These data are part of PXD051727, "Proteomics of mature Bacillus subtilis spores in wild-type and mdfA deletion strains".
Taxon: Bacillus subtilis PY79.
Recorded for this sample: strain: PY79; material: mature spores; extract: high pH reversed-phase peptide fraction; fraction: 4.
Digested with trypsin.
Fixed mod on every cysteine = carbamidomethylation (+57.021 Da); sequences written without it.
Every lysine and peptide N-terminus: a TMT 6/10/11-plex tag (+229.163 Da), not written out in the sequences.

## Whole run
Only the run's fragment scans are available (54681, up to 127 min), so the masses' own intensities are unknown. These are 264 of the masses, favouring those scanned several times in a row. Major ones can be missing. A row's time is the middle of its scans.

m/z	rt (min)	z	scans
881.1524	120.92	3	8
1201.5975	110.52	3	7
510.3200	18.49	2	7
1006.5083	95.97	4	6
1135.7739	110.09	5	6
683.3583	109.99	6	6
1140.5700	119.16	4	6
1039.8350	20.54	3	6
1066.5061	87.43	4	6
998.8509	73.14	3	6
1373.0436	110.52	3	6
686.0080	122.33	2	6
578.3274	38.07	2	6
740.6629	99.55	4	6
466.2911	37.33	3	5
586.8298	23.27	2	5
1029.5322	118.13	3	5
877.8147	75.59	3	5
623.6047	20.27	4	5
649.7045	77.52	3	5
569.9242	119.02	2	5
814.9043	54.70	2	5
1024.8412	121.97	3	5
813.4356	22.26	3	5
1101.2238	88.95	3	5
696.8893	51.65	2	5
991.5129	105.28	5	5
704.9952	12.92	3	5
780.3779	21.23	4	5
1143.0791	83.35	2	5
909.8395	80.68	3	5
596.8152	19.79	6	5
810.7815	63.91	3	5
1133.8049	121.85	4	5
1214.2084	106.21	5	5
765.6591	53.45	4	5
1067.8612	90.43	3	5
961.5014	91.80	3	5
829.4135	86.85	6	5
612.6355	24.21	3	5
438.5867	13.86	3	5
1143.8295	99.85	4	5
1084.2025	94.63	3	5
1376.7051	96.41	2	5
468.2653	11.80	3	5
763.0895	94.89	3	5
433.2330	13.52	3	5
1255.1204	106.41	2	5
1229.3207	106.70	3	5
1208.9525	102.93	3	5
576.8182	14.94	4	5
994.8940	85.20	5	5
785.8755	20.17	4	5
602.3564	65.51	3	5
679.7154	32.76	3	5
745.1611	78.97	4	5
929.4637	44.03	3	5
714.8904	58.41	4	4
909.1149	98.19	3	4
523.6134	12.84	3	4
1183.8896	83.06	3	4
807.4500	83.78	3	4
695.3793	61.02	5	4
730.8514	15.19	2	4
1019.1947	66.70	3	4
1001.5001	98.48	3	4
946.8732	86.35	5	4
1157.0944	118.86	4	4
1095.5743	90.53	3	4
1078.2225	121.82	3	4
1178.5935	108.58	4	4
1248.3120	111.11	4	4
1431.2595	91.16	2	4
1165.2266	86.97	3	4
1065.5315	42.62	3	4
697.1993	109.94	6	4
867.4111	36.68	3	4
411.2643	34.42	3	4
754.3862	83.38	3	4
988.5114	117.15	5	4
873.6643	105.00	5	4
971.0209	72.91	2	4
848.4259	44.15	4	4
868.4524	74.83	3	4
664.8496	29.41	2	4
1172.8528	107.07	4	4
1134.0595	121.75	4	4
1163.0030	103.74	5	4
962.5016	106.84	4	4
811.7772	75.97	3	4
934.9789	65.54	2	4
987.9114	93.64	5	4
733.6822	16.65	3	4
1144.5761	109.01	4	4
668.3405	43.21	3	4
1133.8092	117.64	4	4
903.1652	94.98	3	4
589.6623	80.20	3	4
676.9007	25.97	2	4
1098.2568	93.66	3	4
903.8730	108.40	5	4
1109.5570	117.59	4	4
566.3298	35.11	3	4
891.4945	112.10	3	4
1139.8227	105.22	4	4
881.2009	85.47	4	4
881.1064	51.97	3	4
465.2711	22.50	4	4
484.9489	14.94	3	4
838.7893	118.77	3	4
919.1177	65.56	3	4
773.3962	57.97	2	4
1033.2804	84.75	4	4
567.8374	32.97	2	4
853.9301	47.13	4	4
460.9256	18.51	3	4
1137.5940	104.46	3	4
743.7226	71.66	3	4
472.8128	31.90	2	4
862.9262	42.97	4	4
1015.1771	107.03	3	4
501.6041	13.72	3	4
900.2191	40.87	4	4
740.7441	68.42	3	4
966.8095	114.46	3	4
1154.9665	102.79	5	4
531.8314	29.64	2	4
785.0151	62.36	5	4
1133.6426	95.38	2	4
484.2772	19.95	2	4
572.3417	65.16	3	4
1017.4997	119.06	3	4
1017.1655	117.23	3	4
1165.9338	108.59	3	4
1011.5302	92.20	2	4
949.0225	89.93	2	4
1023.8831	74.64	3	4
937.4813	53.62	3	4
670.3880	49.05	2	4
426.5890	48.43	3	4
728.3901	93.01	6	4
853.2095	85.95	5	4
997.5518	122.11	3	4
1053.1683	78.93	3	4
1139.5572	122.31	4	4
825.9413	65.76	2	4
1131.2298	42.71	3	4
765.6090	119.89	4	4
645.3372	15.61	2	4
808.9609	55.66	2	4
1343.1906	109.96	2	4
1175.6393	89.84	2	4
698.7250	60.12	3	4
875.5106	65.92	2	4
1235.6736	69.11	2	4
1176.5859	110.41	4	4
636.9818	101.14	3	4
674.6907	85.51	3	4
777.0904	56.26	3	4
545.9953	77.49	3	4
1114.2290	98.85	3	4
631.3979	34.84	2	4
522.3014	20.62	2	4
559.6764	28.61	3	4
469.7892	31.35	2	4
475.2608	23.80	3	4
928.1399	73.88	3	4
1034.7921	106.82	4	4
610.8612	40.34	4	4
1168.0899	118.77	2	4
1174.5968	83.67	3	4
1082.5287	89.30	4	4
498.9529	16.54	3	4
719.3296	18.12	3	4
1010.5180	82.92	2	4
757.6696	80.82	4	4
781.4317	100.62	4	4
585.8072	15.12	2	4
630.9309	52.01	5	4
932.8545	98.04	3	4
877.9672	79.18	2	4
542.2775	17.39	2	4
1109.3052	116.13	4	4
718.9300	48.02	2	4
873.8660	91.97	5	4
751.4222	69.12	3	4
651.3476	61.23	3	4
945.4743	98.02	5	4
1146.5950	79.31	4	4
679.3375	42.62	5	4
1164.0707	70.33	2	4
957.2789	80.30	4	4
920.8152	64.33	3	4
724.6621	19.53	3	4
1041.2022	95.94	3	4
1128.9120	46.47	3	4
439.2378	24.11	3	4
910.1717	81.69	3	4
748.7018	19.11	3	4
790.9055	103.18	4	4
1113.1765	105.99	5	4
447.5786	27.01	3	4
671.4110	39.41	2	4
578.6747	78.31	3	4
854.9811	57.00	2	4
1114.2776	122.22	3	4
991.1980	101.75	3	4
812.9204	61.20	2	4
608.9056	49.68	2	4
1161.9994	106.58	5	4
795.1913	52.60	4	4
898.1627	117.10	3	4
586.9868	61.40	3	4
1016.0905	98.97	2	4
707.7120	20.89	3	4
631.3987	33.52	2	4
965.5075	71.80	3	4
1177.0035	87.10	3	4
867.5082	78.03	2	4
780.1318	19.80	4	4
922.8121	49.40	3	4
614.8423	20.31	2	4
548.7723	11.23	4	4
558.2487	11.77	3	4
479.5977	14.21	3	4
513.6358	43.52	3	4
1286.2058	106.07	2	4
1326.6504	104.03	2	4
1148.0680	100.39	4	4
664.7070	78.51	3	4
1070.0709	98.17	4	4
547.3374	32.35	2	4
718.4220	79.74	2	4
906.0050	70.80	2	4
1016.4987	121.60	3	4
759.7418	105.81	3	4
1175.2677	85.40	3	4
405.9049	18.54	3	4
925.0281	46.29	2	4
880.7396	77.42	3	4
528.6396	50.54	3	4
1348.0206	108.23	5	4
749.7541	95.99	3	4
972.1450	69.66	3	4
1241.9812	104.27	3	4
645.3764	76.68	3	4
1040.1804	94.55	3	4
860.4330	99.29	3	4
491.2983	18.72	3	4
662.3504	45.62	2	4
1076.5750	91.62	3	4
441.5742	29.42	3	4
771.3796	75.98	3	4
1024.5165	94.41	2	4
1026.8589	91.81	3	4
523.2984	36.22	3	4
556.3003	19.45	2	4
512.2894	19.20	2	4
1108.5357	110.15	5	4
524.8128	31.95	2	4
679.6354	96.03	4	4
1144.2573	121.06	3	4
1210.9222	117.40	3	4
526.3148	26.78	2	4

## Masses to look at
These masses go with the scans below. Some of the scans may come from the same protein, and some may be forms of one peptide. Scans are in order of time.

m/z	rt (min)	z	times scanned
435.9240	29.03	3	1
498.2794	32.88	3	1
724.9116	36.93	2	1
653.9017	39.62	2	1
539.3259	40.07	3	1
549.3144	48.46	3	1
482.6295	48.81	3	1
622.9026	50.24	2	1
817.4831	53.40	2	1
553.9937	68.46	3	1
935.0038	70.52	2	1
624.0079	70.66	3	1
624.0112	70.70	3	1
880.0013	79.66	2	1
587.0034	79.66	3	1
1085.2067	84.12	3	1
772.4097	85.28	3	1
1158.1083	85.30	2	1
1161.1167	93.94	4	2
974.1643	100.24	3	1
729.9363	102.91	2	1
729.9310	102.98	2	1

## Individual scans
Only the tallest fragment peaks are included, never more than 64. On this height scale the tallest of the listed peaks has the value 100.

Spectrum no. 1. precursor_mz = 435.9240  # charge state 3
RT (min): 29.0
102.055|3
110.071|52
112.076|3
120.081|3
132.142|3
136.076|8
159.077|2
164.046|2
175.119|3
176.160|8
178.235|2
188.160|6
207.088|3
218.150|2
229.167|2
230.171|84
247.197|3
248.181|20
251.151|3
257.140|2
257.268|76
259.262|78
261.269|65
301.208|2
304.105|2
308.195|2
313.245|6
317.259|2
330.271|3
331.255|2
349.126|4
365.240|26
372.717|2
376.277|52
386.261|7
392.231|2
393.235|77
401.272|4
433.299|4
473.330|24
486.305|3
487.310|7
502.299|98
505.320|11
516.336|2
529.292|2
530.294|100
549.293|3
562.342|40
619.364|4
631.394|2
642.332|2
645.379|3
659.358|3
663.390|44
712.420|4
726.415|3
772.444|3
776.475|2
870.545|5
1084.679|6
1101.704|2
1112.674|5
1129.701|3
Explained peaks: 376.277 is y1 +K; 505.320 is y2 +E; 562.342 is y3 +G; 663.390 is y4 +T; 776.475 is y5 +I; 393.235 is b1 +Y; 530.294 is b2 +H; 372.717 is b4 2+ +IT; 487.310 is y2-H2O; 645.379 is y4-H2O; 726.415 is b4-H2O; 365.240 is a1; 502.299 is a2; 159.077 is TG internal; 251.151 is HI internal; 102.055 is imm. E; 110.071 is imm. H; 136.076 is imm. Y; 230.171 is cleaved tag
Possible sequences:
1) YHITGEK (secure, 99%)
Source protein: RNA-binding protein KhpB (khpB, Q01620)

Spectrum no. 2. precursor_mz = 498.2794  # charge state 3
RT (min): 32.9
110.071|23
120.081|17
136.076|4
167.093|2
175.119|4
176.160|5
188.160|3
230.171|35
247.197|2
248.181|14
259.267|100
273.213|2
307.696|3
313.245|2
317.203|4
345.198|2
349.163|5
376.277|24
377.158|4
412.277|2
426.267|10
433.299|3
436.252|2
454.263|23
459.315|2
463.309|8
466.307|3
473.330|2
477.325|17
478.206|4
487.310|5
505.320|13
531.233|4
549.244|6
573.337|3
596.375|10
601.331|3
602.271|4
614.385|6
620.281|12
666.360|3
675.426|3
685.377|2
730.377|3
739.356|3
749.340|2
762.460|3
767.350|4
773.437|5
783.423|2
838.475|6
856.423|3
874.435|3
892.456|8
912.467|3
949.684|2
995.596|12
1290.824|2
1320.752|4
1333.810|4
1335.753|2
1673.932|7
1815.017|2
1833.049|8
Explained peaks: 376.277 is y1 +K; 505.320 is y2 +E; 675.426 is y4 +GI; 762.460 is y5 +S; 317.203 is b1 +S; 454.263 is b2 +H; 601.331 is b3 +F; 730.377 is b4 +E; 874.435 is b6 +SG; 487.310 is y2-H2O; 436.252 is b2-H2O; 856.423 is b6-H2O; 426.267 is a2; 573.337 is a3; 110.071 is imm. H; 120.081 is imm. F; 230.171 is cleaved tag
Possible sequences:
1) SHFESGIEK at M+1 (secure, 99%)
Source protein: Uncharacterized oxidoreductase YfjR (yfjR, O34969)

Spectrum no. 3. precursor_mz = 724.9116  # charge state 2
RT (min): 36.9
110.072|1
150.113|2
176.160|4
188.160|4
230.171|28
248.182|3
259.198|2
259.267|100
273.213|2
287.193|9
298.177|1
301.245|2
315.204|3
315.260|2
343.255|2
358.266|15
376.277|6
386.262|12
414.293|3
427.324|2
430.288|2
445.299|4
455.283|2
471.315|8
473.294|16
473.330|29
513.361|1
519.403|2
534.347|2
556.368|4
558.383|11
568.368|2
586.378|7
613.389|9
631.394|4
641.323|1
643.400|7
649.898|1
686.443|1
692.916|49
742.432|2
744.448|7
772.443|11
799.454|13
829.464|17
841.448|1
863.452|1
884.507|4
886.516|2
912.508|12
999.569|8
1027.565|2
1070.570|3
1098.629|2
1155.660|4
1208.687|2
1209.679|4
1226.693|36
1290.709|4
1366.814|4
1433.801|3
Explained peaks: 376.277 is y1 +K; 473.330 is y2 +P; 863.452 is y6; 287.193 is b1 +G; 386.262 is b2 +V; 473.294 is b3 +S; 586.378 is b4 +I; 643.400 is b5 +G; 772.443 is b6 +E; 829.464 is b7 +G; 556.368 is y3-CH4SO; 613.389 is y4-CH4SO; 742.432 is y5-CH4SO; 799.454 is y6-CH4SO; 999.569 is y8-CH4SO; 455.283 is b3-H2O; 568.368 is b4-H2O; 912.508 is b8-CH4SO; 259.198 is a1; 358.266 is a2; 445.299 is a3; 558.383 is a4; 744.448 is a6; 692.916 is precursor-CH4SO 2+; 230.171 is cleaved tag
Possible sequences:
1) GVSIGEGM(ox)PK (secure, 99%)
Source protein: 3-dehydroquinate dehydratase (aroD, P35146)

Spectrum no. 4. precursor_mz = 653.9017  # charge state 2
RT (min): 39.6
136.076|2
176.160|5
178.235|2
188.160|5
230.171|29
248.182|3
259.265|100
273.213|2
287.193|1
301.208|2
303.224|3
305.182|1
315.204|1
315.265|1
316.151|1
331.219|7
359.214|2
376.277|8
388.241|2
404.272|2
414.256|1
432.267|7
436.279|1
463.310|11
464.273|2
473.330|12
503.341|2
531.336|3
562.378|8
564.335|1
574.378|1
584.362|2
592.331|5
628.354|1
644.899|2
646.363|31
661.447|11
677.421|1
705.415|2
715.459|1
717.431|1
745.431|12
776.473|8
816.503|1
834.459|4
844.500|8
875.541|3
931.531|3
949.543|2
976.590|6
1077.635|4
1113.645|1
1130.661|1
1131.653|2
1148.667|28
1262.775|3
Explained peaks: 376.277 is y1 +K; 463.310 is y2 +S; 562.378 is y3 +V; 661.447 is y4 +V; 776.473 is y5 +D; 875.541 is y6 +V; 976.590 is y7 +T; 331.219 is b1 +T; 432.267 is b2 +T; 531.336 is b3 +V; 646.363 is b4 +D; 745.431 is b5 +V; 844.500 is b6 +V; 931.531 is b7 +S; 414.256 is b2-H2O; 628.354 is b4-H2O; 303.224 is a1; 404.272 is a2; 503.341 is a3; 816.503 is a6; 644.899 is precursor-H2O 2+; 316.151 is TVD internal; 230.171 is cleaved tag
Possible sequences:
1) TTVDVVSK (secure, 99%)
Source protein: Inosose isomerase (iolI, P42419)

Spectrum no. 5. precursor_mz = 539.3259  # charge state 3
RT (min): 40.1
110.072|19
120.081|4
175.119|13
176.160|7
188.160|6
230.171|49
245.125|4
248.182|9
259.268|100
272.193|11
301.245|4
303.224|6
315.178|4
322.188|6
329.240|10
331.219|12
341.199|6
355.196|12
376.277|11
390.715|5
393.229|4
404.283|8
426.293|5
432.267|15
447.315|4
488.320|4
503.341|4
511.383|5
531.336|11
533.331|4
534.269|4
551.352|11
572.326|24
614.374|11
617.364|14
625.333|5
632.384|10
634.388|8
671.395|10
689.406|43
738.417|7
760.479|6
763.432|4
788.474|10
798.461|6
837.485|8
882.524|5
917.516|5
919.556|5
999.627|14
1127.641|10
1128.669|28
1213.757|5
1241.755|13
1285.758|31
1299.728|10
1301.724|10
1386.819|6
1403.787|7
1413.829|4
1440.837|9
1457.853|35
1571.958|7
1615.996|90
Explained peaks: 175.119 is y1 +R; 488.320 is y4 +IIS; 617.364 is y5 +E; 331.219 is b1 +T; 999.627 is b5; 1128.669 is b6 +E; 1241.755 is b7 +I; 245.125 is y2-NH3; 634.388 is y9-H2O 2+; 303.224 is a1; 1213.757 is a7; 533.331 is precursor-H2O 3+; 230.171 is cleaved tag
Possible sequences:
1) TPVKDEIISR (uncertain, 45%)
2) TPVKDEILSR (uncertain, 45%)
Source protein: 3-dehydroquinate dehydratase (aroD, P35146)

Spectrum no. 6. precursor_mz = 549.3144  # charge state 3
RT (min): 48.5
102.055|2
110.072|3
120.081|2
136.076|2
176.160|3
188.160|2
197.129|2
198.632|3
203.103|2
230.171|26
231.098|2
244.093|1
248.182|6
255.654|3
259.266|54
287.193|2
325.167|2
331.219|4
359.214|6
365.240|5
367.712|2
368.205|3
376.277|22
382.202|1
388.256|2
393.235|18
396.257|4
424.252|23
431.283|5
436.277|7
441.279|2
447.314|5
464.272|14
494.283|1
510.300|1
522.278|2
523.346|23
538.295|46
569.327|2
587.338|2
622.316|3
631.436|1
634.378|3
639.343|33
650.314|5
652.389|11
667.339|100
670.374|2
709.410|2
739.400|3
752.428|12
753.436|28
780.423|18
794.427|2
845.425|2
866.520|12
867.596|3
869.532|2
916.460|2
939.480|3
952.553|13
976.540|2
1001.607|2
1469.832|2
Explained peaks: 376.277 is y1 +K; 523.346 is y2 +F; 652.389 is y3 +E; 753.436 is y4 +T; 866.520 is y5 +I; 287.193 is b1 +G; 424.252 is b2 +H; 538.295 is b3 +N; 667.339 is b4 +E; 780.423 is b5 +I; 634.378 is y3-H2O; 650.314 is b4-NH3; 325.167 is b4-H2O 2+; 382.202 is b5-NH3 2+; 976.540 is b7-H2O; 396.257 is a2; 510.300 is a3; 639.343 is a4; 752.428 is a5; 203.103 is TE-CO internal; 231.098 is TE internal; 244.093 is NE internal; 102.055 is imm. E; 110.072 is imm. H; 120.081 is imm. F; 230.171 is cleaved tag
Possible sequences:
1) GHNEIITEFK (secure, 99%)
Source protein: Inosose isomerase (iolI, P42419)

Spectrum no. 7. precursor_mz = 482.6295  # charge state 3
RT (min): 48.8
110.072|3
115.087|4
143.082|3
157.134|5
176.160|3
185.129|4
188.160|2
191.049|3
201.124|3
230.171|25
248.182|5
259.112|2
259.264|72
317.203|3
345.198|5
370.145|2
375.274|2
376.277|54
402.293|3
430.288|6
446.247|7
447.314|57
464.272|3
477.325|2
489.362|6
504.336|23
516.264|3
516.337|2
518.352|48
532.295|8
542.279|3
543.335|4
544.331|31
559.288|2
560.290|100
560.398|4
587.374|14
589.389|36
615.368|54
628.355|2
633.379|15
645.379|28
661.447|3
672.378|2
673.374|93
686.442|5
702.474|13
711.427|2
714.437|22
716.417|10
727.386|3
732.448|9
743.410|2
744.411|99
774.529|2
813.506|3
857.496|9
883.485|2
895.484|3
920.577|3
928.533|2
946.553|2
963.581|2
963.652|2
Explained peaks: 376.277 is y1 +K; 447.314 is y2 +A; 518.352 is y3 +A; 589.389 is y4 +A; 702.474 is y5 +L; 345.198 is b1 +D; 446.247 is b2 +T; 560.290 is b3 +N; 673.374 is b4 +L; 744.411 is b5 +A; 857.496 is b6 +L; 928.533 is b7 +A; 430.288 is y2-NH3; 542.279 is b3-H2O; 727.386 is b5-NH3; 317.203 is a1; 532.295 is a3; 645.379 is a4; 716.417 is a5; 115.087 is AA-CO internal; 143.082 is AA internal; 157.134 is LA-CO internal; 185.129 is LA internal; 230.171 is cleaved tag
Possible sequences:
1) DTNLALAAAK (secure, 99%)
Source protein: Uncharacterized oxidoreductase YfjR (yfjR, O34969)

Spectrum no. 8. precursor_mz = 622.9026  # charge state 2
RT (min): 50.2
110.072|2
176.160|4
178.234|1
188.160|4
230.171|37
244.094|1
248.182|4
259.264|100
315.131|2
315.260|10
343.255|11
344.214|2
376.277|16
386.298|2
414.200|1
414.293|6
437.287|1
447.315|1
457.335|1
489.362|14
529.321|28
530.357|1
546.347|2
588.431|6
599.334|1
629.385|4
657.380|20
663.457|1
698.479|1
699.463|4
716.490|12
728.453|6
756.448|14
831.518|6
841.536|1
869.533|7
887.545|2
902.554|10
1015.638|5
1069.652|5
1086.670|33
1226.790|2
Explained peaks: 376.277 is y1 +K; 489.362 is y2 +L; 588.431 is y3 +V; 716.490 is y4 +Q; 831.518 is y5 +D; 902.554 is y6 +A; 343.255 is b1 +L; 414.293 is b2 +A; 529.321 is b3 +D; 657.380 is b4 +Q; 756.448 is b5 +V; 869.533 is b6 +L; 698.479 is y4-H2O; 699.463 is y4-NH3; 315.260 is a1; 386.298 is a2; 629.385 is a4; 728.453 is a5; 841.536 is a6; 244.094 is DQ internal; 315.131 is ADQ internal; 414.200 is ADQV internal; 230.171 is cleaved tag
Possible sequences:
1) LADQVLK (secure, 99%)
Source protein: RNA-binding protein KhpB (khpB, Q01620)

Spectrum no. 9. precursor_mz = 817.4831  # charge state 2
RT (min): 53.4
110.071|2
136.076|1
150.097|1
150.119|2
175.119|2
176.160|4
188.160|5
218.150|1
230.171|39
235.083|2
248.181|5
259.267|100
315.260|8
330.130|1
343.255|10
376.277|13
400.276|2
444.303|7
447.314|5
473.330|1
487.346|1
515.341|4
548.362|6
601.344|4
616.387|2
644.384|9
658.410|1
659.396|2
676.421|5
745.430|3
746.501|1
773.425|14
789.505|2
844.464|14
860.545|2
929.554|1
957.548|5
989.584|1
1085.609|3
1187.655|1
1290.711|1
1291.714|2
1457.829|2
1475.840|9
Explained peaks: 376.277 is y1 +K; 447.314 is y2 +A; 548.362 is y3 +T; 676.421 is y4 +Q; 789.505 is y5 +I; 860.545 is y6 +A; 989.584 is y7 +E; 1290.711 is y10 +TAE; 343.255 is b1 +L; 444.303 is b2 +T; 515.341 is b3 +A; 644.384 is b4 +E; 773.425 is b5 +E; 844.464 is b6 +A; 957.548 is b7 +I; 1085.609 is b8 +Q; 658.410 is y4-H2O; 659.396 is y4-NH3; 315.260 is a1; 487.346 is a3; 616.387 is a4; 745.430 is a5; 929.554 is a7; 330.130 is AEE internal; 230.171 is cleaved tag; 1291.714 is y10 13C
Possible sequences:
1) LTAEEAIQTAK at M+1 (secure, 99%)
Source protein: Inosose isomerase (iolI, P42419)

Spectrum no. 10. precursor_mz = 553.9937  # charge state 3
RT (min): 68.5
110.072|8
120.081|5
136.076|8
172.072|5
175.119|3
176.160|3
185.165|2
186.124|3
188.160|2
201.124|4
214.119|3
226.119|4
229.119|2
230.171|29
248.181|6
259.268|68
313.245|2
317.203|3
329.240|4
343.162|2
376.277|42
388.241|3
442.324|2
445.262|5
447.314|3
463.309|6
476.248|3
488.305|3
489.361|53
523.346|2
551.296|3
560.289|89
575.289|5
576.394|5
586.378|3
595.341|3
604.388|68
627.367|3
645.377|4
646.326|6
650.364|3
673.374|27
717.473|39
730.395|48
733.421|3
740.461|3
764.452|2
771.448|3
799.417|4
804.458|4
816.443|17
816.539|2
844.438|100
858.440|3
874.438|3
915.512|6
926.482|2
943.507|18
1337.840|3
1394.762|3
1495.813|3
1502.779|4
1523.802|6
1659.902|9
Explained peaks: 376.277 is y1 +K; 489.361 is y2 +L; 604.388 is y3 +D; 717.473 is y4 +I; 816.539 is y5 +V; 317.203 is b1 +S; 388.241 is b2 +A; 445.262 is b3 +G; 560.289 is b4 +D; 673.374 is b5 +I; 730.395 is b6 +G; 844.438 is b7 +N; 943.507 is b8 +V; 586.378 is y3-H2O; 926.482 is b8-NH3; 645.377 is a5; 816.443 is a7; 915.512 is a8; 172.072 is GN internal; 186.124 is NV-CO internal; 201.124 is DI-CO internal; 214.119 is NV internal; 229.119 is DI internal; 343.162 is GDIG internal; 230.171 is cleaved tag
Possible sequences:
1) SAGDIGNVIDLK (secure, 99%)
Source protein: Putative ring-cleaving dioxygenase MhqO (mhqO, P96693)

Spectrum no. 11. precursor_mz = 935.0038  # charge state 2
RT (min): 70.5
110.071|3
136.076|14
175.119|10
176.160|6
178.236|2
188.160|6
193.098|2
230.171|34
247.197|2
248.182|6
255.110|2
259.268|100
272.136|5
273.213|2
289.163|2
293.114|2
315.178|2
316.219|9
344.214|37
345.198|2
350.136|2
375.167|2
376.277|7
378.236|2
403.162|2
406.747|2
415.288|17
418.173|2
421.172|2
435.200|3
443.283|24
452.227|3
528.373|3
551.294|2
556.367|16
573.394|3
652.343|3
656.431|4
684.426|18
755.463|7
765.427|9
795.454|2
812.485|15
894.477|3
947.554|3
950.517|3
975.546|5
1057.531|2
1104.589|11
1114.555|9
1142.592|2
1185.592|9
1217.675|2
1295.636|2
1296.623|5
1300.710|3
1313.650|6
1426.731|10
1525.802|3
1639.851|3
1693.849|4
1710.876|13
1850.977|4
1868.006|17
Explained peaks: 175.119 is y1 +R; 289.163 is y2 +N; 452.227 is y3 +Y; 551.294 is y4 +V; 652.343 is y5 +T; 765.427 is y6 +L; 894.477 is y7 +E; 1057.531 is y8 +Y; 1114.555 is y9 +G; 1185.592 is y10 +A; 1313.650 is y11 +Q; 1426.731 is y12 +L; 1525.802 is y13 +V; 344.214 is b1 +N; 443.283 is b2 +V; 556.367 is b3 +L; 684.426 is b4 +Q; 755.463 is b5 +A; 812.485 is b6 +G; 975.546 is b7 +Y; 1104.589 is b8 +E; 1217.675 is b9 +L; 272.136 is y2-NH3; 435.200 is y3-NH3; 1295.636 is y11-H2O; 1296.623 is y11-NH3; 795.454 is b6-NH3; 1300.710 is b10-H2O; 316.219 is a1; 415.288 is a2; 528.373 is a3; 656.431 is a4; 947.554 is a7; 293.114 is YE internal; 350.136 is GYE internal; 421.172 is AGYE internal; 136.076 is imm. Y; 230.171 is cleaved tag
Possible sequences:
1) NVLQAGYELTVYNR (secure, 99%)
Source protein: Uncharacterized oxidoreductase YfjR (yfjR, O34969)

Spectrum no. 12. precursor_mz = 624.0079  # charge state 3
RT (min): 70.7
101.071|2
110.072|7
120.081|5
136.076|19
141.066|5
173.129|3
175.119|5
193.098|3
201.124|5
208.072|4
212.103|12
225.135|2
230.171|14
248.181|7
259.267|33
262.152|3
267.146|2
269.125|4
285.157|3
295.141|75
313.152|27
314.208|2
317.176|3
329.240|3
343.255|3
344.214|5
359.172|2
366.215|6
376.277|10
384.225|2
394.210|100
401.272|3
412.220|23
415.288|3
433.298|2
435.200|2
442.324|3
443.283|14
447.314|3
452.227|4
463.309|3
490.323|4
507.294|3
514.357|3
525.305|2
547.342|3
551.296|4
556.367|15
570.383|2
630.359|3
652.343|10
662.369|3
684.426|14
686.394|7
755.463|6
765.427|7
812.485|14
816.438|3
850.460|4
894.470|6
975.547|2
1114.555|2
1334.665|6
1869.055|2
Explained peaks: 175.119 is y1 +R; 452.227 is y3 +YN; 551.296 is y4 +V; 652.343 is y5 +T; 765.427 is y6 +L; 894.470 is y7 +E; 1114.555 is y9 +GY; 344.214 is b1 +N; 443.283 is b2 +V; 556.367 is b3 +L; 684.426 is b4 +Q; 755.463 is b5 +A; 812.485 is b6 +G; 975.547 is b7 +Y; 435.200 is y3-NH3; 415.288 is a2; 314.208 is LTV internal; 101.071 is imm. Q; 136.076 is imm. Y; 230.171 is cleaved tag
Possible sequences:
1) NVLQAGYELTVYNR at M+1 (secure, 99%)
Source protein: Uncharacterized oxidoreductase YfjR (yfjR, O34969)

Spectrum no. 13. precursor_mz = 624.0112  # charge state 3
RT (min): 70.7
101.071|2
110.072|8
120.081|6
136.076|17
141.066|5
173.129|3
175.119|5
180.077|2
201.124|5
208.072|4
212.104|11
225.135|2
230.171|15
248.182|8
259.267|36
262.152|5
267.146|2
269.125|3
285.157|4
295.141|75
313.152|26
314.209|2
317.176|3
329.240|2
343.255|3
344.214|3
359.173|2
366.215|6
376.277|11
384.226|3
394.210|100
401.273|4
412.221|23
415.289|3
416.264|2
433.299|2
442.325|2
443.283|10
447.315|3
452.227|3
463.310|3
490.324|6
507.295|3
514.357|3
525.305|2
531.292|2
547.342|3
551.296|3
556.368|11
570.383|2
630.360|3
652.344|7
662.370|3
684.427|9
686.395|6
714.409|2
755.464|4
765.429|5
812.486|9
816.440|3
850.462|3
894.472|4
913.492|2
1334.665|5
Explained peaks: 175.119 is y1 +R; 452.227 is y3 +YN; 551.296 is y4 +V; 652.344 is y5 +T; 765.429 is y6 +L; 894.472 is y7 +E; 344.214 is b1 +N; 443.283 is b2 +V; 556.368 is b3 +L; 684.427 is b4 +Q; 755.464 is b5 +A; 812.486 is b6 +G; 415.289 is a2; 101.071 is imm. Q; 136.076 is imm. Y; 230.171 is cleaved tag
Possible sequences:
1) NVLQAGYELTVYNR at M+1 (secure, 99%)
Source protein: Uncharacterized oxidoreductase YfjR (yfjR, O34969)

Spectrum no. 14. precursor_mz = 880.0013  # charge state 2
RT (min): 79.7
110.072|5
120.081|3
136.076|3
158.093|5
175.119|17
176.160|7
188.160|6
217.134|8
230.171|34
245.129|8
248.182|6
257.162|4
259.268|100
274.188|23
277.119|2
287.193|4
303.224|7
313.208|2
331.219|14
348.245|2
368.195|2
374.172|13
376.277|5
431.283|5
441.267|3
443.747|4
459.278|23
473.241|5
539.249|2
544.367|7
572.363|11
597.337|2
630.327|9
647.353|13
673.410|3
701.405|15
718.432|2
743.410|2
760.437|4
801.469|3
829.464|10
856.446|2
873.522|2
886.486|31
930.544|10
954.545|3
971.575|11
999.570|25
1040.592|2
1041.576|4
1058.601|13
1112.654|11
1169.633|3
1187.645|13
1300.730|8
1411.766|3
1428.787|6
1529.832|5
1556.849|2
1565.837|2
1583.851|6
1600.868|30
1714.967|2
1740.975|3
Explained peaks: 175.119 is y1 +R; 274.188 is y2 +V; 647.353 is y5 +PFE; 760.437 is y6 +L; 873.522 is y7 +L; 930.544 is y8 +G; 1058.601 is y9 +Q; 1187.645 is y10 +E; 1300.730 is y11 +I; 1428.787 is y12 +Q; 331.219 is b1 +T; 459.278 is b2 +Q; 572.363 is b3 +I; 701.405 is b4 +E; 829.464 is b5 +Q; 886.486 is b6 +G; 999.570 is b7 +L; 1112.654 is b8 +L; 158.093 is y1-NH3; 257.162 is y2-NH3; 630.327 is y5-NH3; 743.410 is y6-NH3; 1040.592 is y9-H2O; 1041.576 is y9-NH3; 1169.633 is y10-H2O; 1411.766 is y12-NH3; 441.267 is b2-H2O; 303.224 is a1; 431.283 is a2; 544.367 is a3; 673.410 is a4; 801.469 is a5; 971.575 is a7; 217.134 is PF-CO internal; 245.129 is PF internal; 277.119 is FE internal; 374.172 is PFE internal; 473.241 is PFEV internal; 120.081 is imm. F; 230.171 is cleaved tag
Possible sequences:
1) TQIEQGLLPFEVR (secure, 99%)
Source protein: Putative ring-cleaving dioxygenase MhqO (mhqO, P96693)

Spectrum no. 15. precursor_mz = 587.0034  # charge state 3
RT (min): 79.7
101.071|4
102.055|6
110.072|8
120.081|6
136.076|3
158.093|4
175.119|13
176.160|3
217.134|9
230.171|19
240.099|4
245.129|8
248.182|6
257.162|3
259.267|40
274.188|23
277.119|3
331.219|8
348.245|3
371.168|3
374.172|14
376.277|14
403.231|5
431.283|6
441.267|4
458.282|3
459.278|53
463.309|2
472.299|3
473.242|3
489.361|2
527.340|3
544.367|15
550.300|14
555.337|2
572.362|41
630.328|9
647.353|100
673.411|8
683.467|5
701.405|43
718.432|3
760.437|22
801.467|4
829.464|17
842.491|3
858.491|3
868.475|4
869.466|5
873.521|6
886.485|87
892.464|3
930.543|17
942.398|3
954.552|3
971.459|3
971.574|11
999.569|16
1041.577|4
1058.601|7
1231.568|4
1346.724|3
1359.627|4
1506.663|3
Same neutral mass as scan 14, at another charge and at about the same time. Recurring here: scan 14's b7, y1, y2, y5, y6, y7, y8 and y9.
Explained peaks: 175.119 is y1 +R; 274.188 is y2 +V; 403.231 is y3 +E; 550.300 is y4 +F; 647.353 is y5 +P; 760.437 is y6 +L; 873.521 is y7 +L; 930.543 is y8 +G; 1058.601 is y9 +Q; 331.219 is b1 +T; 459.278 is b2 +Q; 572.362 is b3 +I; 701.405 is b4 +E; 829.464 is b5 +Q; 886.485 is b6 +G; 999.569 is b7 +L; 158.093 is y1-NH3; 257.162 is y2-NH3; 630.328 is y5-NH3; 1041.577 is y9-NH3; 441.267 is b2-H2O; 555.337 is b3-NH3; 868.475 is b6-H2O; 869.466 is b6-NH3; 431.283 is a2; 544.367 is a3; 673.411 is a4; 801.467 is a5; 858.491 is a6; 971.574 is a7; 217.134 is PF-CO internal; 245.129 is PF internal; 277.119 is FE internal; 374.172 is PFE internal; 473.242 is PFEV internal; 101.071 is imm. Q; 102.055 is imm. E; 120.081 is imm. F; 230.171 is cleaved tag
Possible sequences:
1) TQIEQGLLPFEVR (secure, 99%)
Source protein: Putative ring-cleaving dioxygenase MhqO (mhqO, P96693)

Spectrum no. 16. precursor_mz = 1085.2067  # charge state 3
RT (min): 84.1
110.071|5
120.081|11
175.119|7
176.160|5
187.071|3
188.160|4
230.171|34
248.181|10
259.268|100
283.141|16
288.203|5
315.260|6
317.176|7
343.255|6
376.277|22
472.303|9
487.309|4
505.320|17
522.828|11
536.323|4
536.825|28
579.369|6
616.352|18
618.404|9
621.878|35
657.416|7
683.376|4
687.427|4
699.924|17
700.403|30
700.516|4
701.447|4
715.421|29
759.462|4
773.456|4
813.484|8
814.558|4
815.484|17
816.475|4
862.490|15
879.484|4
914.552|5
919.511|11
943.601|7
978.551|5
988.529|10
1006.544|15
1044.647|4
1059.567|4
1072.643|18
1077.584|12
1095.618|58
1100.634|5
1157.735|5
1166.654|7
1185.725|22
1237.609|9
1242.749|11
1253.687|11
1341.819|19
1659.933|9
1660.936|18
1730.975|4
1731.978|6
Explained peaks: 175.119 is y1 +R; 288.203 is y2 +L; 700.403 is y6; 813.484 is y7 +I; 1095.618 is y10 +PGQ; 1166.654 is y11 +A; 1253.687 is y12 +S; 343.255 is b1 +L; 487.309 is b3 +SG; 616.352 is b4 +E; 715.421 is b5 +V; 862.490 is b6 +F; 919.511 is b7 +G; 1006.544 is b8 +S; 1077.584 is b9 +A; 1237.609 is b10 +C; 683.376 is y6-NH3; 988.529 is b8-H2O; 1059.567 is b9-H2O; 315.260 is a1; 687.427 is a5; 978.551 is a8; 283.141 is PGQ internal; 120.081 is imm. F; 230.171 is cleaved tag
Possible sequences:
1) LSGEVFGSACTFGAGEEASAPGQIPVSELR at M+1 (secure, 99%)
Source protein: 3-dehydroquinate dehydratase (aroD, P35146)

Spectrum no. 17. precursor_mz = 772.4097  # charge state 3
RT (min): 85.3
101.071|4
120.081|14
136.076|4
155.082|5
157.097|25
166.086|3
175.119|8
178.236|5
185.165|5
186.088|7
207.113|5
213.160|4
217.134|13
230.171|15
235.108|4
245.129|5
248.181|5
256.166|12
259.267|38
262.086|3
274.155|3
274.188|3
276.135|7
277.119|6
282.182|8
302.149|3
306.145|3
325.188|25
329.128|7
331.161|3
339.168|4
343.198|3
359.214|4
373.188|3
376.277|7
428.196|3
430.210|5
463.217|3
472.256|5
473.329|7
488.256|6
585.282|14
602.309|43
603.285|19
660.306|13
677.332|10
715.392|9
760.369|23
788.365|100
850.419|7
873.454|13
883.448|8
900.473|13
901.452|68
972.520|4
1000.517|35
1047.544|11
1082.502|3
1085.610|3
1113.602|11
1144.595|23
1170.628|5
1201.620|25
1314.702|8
Explained peaks: 175.119 is y1 +R; 274.188 is y2 +V; 602.309 is y5 +PAC; 715.392 is y6 +L; 900.473 is y8 +QG; 1047.544 is y9 +F; 1144.595 is y10 +P; 1201.620 is y11 +G; 1314.702 is y12 +L; 359.214 is b1 +E; 488.256 is b2 +E; 603.285 is b3 +D; 660.306 is b4 +G; 788.365 is b5 +Q; 901.452 is b6 +L; 1000.517 is b7 +V; 1113.602 is b8 +L; 1170.628 is b9 +G; 760.369 is a5; 873.454 is a6; 972.520 is a7; 1085.610 is a8; 155.082 is GP internal; 185.165 is LV-CO internal; 186.088 is GQ internal; 213.160 is LV internal; 217.134 is PF-CO internal; 245.129 is PF internal; 276.135 is FQ internal; 282.182 is LPA internal; 302.149 is GPF internal; 329.128 is PAC internal; 373.188 is PFQ internal; 428.196 is PACV internal; 430.210 is GPFQ internal; 101.071 is imm. Q; 120.081 is imm. F; 230.171 is cleaved tag
Possible sequences:
1) EEDGQLVLGPFQGLPACVR at M+1 (secure, 99%)
Source protein: Protein YtsP (ytsP, O34553)

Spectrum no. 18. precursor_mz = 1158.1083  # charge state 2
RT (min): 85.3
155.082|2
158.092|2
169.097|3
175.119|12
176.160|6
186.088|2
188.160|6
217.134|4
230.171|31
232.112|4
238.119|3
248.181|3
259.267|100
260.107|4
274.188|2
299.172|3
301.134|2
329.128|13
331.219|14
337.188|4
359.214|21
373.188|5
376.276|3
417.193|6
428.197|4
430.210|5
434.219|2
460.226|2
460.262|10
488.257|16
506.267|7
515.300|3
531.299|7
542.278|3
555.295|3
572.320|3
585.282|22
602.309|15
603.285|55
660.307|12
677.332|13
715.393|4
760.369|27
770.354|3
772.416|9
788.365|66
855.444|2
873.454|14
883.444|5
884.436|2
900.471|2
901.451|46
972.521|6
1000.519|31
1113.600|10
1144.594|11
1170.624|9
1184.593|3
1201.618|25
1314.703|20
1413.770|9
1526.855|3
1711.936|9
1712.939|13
Explained peaks: 175.119 is y1 +R; 274.188 is y2 +V; 434.219 is y3 +C; 602.309 is y5 +PA; 715.393 is y6 +L; 772.416 is y7 +G; 900.471 is y8 +Q; 1144.594 is y10 +PF; 1201.618 is y11 +G; 1314.703 is y12 +L; 1413.770 is y13 +V; 1526.855 is y14 +L; 1711.936 is y16 +GQ; 359.214 is b1 +E; 488.257 is b2 +E; 603.285 is b3 +D; 660.307 is b4 +G; 788.365 is b5 +Q; 901.451 is b6 +L; 1000.519 is b7 +V; 1113.600 is b8 +L; 1170.624 is b9 +G; 158.092 is y1-NH3; 417.193 is y3-NH3; 1184.593 is y11-NH3; 770.354 is b5-H2O; 883.444 is b6-H2O; 331.219 is a1; 460.262 is a2; 760.369 is a5; 873.454 is a6; 972.521 is a7; 155.082 is GP internal; 169.097 is PA internal; 186.088 is GQ internal; 232.112 is CV-CO internal; 260.107 is CV internal; 299.172 is GQL internal; 329.128 is PAC internal; 373.188 is PFQ internal; 428.197 is PACV internal; 430.210 is GPFQ internal; 230.171 is cleaved tag; 1712.939 is y16 13C
Possible sequences:
1) EEDGQLVLGPFQGLPACVR at M+1 (secure, 99%)
Source protein: Protein YtsP (ytsP, O34553)

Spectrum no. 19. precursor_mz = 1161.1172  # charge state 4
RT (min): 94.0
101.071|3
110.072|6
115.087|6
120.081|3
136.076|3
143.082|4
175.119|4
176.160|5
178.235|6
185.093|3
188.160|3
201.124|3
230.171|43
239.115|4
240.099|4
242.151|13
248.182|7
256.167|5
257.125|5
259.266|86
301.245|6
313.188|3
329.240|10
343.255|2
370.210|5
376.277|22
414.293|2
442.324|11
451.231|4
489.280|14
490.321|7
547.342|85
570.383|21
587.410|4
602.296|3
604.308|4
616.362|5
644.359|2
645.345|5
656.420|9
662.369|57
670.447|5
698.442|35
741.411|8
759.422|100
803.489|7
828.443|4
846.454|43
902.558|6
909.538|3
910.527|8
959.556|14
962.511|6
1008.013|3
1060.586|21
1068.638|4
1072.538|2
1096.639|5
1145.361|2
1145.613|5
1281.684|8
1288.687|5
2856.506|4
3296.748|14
Explained peaks: none
Possible sequences: unidentified

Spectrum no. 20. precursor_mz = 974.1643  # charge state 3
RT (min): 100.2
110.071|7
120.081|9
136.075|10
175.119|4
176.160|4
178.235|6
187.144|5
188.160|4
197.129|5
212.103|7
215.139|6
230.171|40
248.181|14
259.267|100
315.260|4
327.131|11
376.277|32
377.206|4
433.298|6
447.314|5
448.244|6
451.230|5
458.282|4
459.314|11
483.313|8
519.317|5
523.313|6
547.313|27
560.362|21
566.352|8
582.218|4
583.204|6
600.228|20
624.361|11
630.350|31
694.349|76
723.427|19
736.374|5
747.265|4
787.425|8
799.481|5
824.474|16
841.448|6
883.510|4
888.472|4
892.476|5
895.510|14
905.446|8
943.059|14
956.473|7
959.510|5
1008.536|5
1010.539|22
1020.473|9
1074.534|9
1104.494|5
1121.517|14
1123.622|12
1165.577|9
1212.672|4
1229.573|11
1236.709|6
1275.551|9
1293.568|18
Explained peaks: 376.277 is y1 +K; 523.313 is y2 +M(ox); 624.361 is y3 +T; 787.425 is y4 +Y; 888.472 is y5 +T; 959.510 is y6 +A; 1074.534 is y7 +D; 1008.536 is y16 2+; 694.349 is b4; 905.446 is b6 +PN; 1020.473 is b7 +D; 1121.517 is b8 +T; 1293.568 is b10 +GD; 459.314 is y2-CH4SO; 560.362 is y3-CH4SO; 723.427 is y4-CH4SO; 824.474 is y5-CH4SO; 895.510 is y6-CH4SO; 1010.539 is y7-CH4SO; 1123.622 is y8-CH4SO; 1236.709 is y9-CH4SO; 1104.494 is b8-NH3; 1275.551 is b10-H2O; 327.131 is PND internal; 600.228 is PNDTGD internal; 136.075 is imm. Y; 230.171 is cleaved tag
Possible sequences:
1) M(diox)AVMPNDTGDLLTLLDATYTM(ox)K (uncertain, 50%)
2) MAVM(diox)PNDTGDLLTLLDATYTM(ox)K (outside chance, 35%)
Source protein: 3-dehydroquinate dehydratase (aroD, P35146)

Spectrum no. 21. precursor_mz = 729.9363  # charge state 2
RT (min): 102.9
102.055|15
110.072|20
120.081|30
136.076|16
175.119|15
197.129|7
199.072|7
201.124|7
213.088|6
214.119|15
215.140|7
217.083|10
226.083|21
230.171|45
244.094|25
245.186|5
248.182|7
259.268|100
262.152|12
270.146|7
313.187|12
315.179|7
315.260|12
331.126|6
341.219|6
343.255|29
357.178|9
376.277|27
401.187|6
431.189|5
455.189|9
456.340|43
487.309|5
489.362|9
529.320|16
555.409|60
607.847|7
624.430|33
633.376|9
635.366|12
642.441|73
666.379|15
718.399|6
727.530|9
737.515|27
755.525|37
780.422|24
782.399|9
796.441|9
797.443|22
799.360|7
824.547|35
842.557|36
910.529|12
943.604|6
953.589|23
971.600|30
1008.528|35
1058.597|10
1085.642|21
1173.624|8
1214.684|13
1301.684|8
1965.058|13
Explained peaks: 245.186 is y2 +IL; 343.255 is b1 +I; 456.340 is b2 +L; 555.409 is b3 +V; 642.441 is b4 +S; 755.525 is b5 +L; 842.557 is b6 +S; 971.600 is b7 +E; 1085.642 is b8 +N; 1214.684 is b9 +E; 624.430 is b4-H2O; 737.515 is b5-H2O; 824.547 is b6-H2O; 953.589 is b7-H2O; 315.260 is a1; 727.530 is a5; 943.604 is a7; 199.072 is SE-H2O internal; 201.124 is SL internal; 217.083 is SE internal; 226.083 is EN-H2O internal; 244.094 is EN internal; 331.126 is SEN internal; 357.178 is NEI internal; 102.055 is imm. E; 230.171 is cleaved tag
Possible sequences:
1) ILVSLSENEIL (secure, 99%)
Source protein: Transcriptional repressor CcpN (ccpN, O34994)

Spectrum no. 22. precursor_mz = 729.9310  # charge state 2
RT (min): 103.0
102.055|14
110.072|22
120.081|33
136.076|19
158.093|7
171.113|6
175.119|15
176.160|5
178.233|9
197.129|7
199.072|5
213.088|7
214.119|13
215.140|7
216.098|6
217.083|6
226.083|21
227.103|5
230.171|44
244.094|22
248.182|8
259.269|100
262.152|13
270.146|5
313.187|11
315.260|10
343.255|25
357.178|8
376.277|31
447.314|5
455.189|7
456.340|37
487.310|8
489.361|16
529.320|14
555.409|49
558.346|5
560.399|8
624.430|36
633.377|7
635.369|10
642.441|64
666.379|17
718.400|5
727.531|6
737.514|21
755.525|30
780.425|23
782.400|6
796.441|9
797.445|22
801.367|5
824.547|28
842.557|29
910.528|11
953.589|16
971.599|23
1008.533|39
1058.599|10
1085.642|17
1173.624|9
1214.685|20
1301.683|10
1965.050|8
The same precursor as scan 21 and at about the same time. Recurring here: scan 21's b2, b3, b4, b5, b6, b7, b8 and b9.
Explained peaks: 343.255 is b1 +I; 456.340 is b2 +L; 555.409 is b3 +V; 642.441 is b4 +S; 755.525 is b5 +L; 842.557 is b6 +S; 971.599 is b7 +E; 1085.642 is b8 +N; 1214.685 is b9 +E; 624.430 is b4-H2O; 737.514 is b5-H2O; 824.547 is b6-H2O; 953.589 is b7-H2O; 315.260 is a1; 727.531 is a5; 357.178 is NEI internal; 102.055 is imm. E; 230.171 is cleaved tag
Possible sequences:
1) ILVSLSENEIL (probable, 90%)
Source protein: Transcriptional repressor CcpN (ccpN, O34994)

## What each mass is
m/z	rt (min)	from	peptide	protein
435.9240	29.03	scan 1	YHITGEK	khpB
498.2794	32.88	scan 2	SHFESGIEK at M+1	yfjR
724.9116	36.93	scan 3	GVSIGEGM(ox)PK	aroD
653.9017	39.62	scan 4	TTVDVVSK	iolI
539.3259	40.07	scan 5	TPVKDEIISR (I or L uncertain)	aroD
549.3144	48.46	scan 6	GHNEIITEFK	iolI
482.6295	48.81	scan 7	DTNLALAAAK	yfjR
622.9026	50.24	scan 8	LADQVLK	khpB
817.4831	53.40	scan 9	LTAEEAIQTAK at M+1	iolI
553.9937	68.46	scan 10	SAGDIGNVIDLK	mhqO
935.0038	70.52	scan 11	NVLQAGYELTVYNR	yfjR
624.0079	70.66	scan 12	NVLQAGYELTVYNR at M+1	yfjR
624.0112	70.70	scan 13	NVLQAGYELTVYNR at M+1	yfjR
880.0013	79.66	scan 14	TQIEQGLLPFEVR	mhqO
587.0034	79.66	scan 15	TQIEQGLLPFEVR	mhqO
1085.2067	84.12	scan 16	LSGEVFGSACTFGAGEEASAPGQIPVSELR at M+1	aroD
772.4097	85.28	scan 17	EEDGQLVLGPFQGLPACVR at M+1	ytsP
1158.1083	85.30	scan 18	EEDGQLVLGPFQGLPACVR at M+1	ytsP
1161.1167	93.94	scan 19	unknown	-
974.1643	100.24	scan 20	M(diox)AVMPNDTGDLLTLLDATYTM(ox)K (site uncertain)	aroD
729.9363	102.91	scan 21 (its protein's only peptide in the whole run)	ILVSLSENEIL	ccpN (rests on one peptide)
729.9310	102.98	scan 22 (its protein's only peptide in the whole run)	ILVSLSENEIL	ccpN (rests on one peptide)

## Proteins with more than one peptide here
- Scans 1 and 8: 2 peptides of RNA-binding protein KhpB (khpB, Q01620). These scans cover residues 92-98 and 153-159 of its 208 residues.
- Scans 2, 7, 11, 12 and 13: 3 peptides of Uncharacterized oxidoreductase YfjR (yfjR, O34969). These scans cover residues 18-31, 240-249 and 263-271 of its 286 residues.
- Scans 3, 5, 16 and 20: 4 peptides of 3-dehydroquinate dehydratase (aroD, P35146). These scans cover residues 8-17, 148-157, 171-192 and 214-243 of its 255 residues.
- Scans 4, 6 and 9: 3 peptides of Inosose isomerase (iolI, P42419). These scans cover residues 78-87, 255-265 and 267-274 of its 278 residues.
- Scans 10, 14 and 15: 2 peptides of Putative ring-cleaving dioxygenase MhqO (mhqO, P96693). These scans cover residues 190-201 and 297-309 of its 312 residues.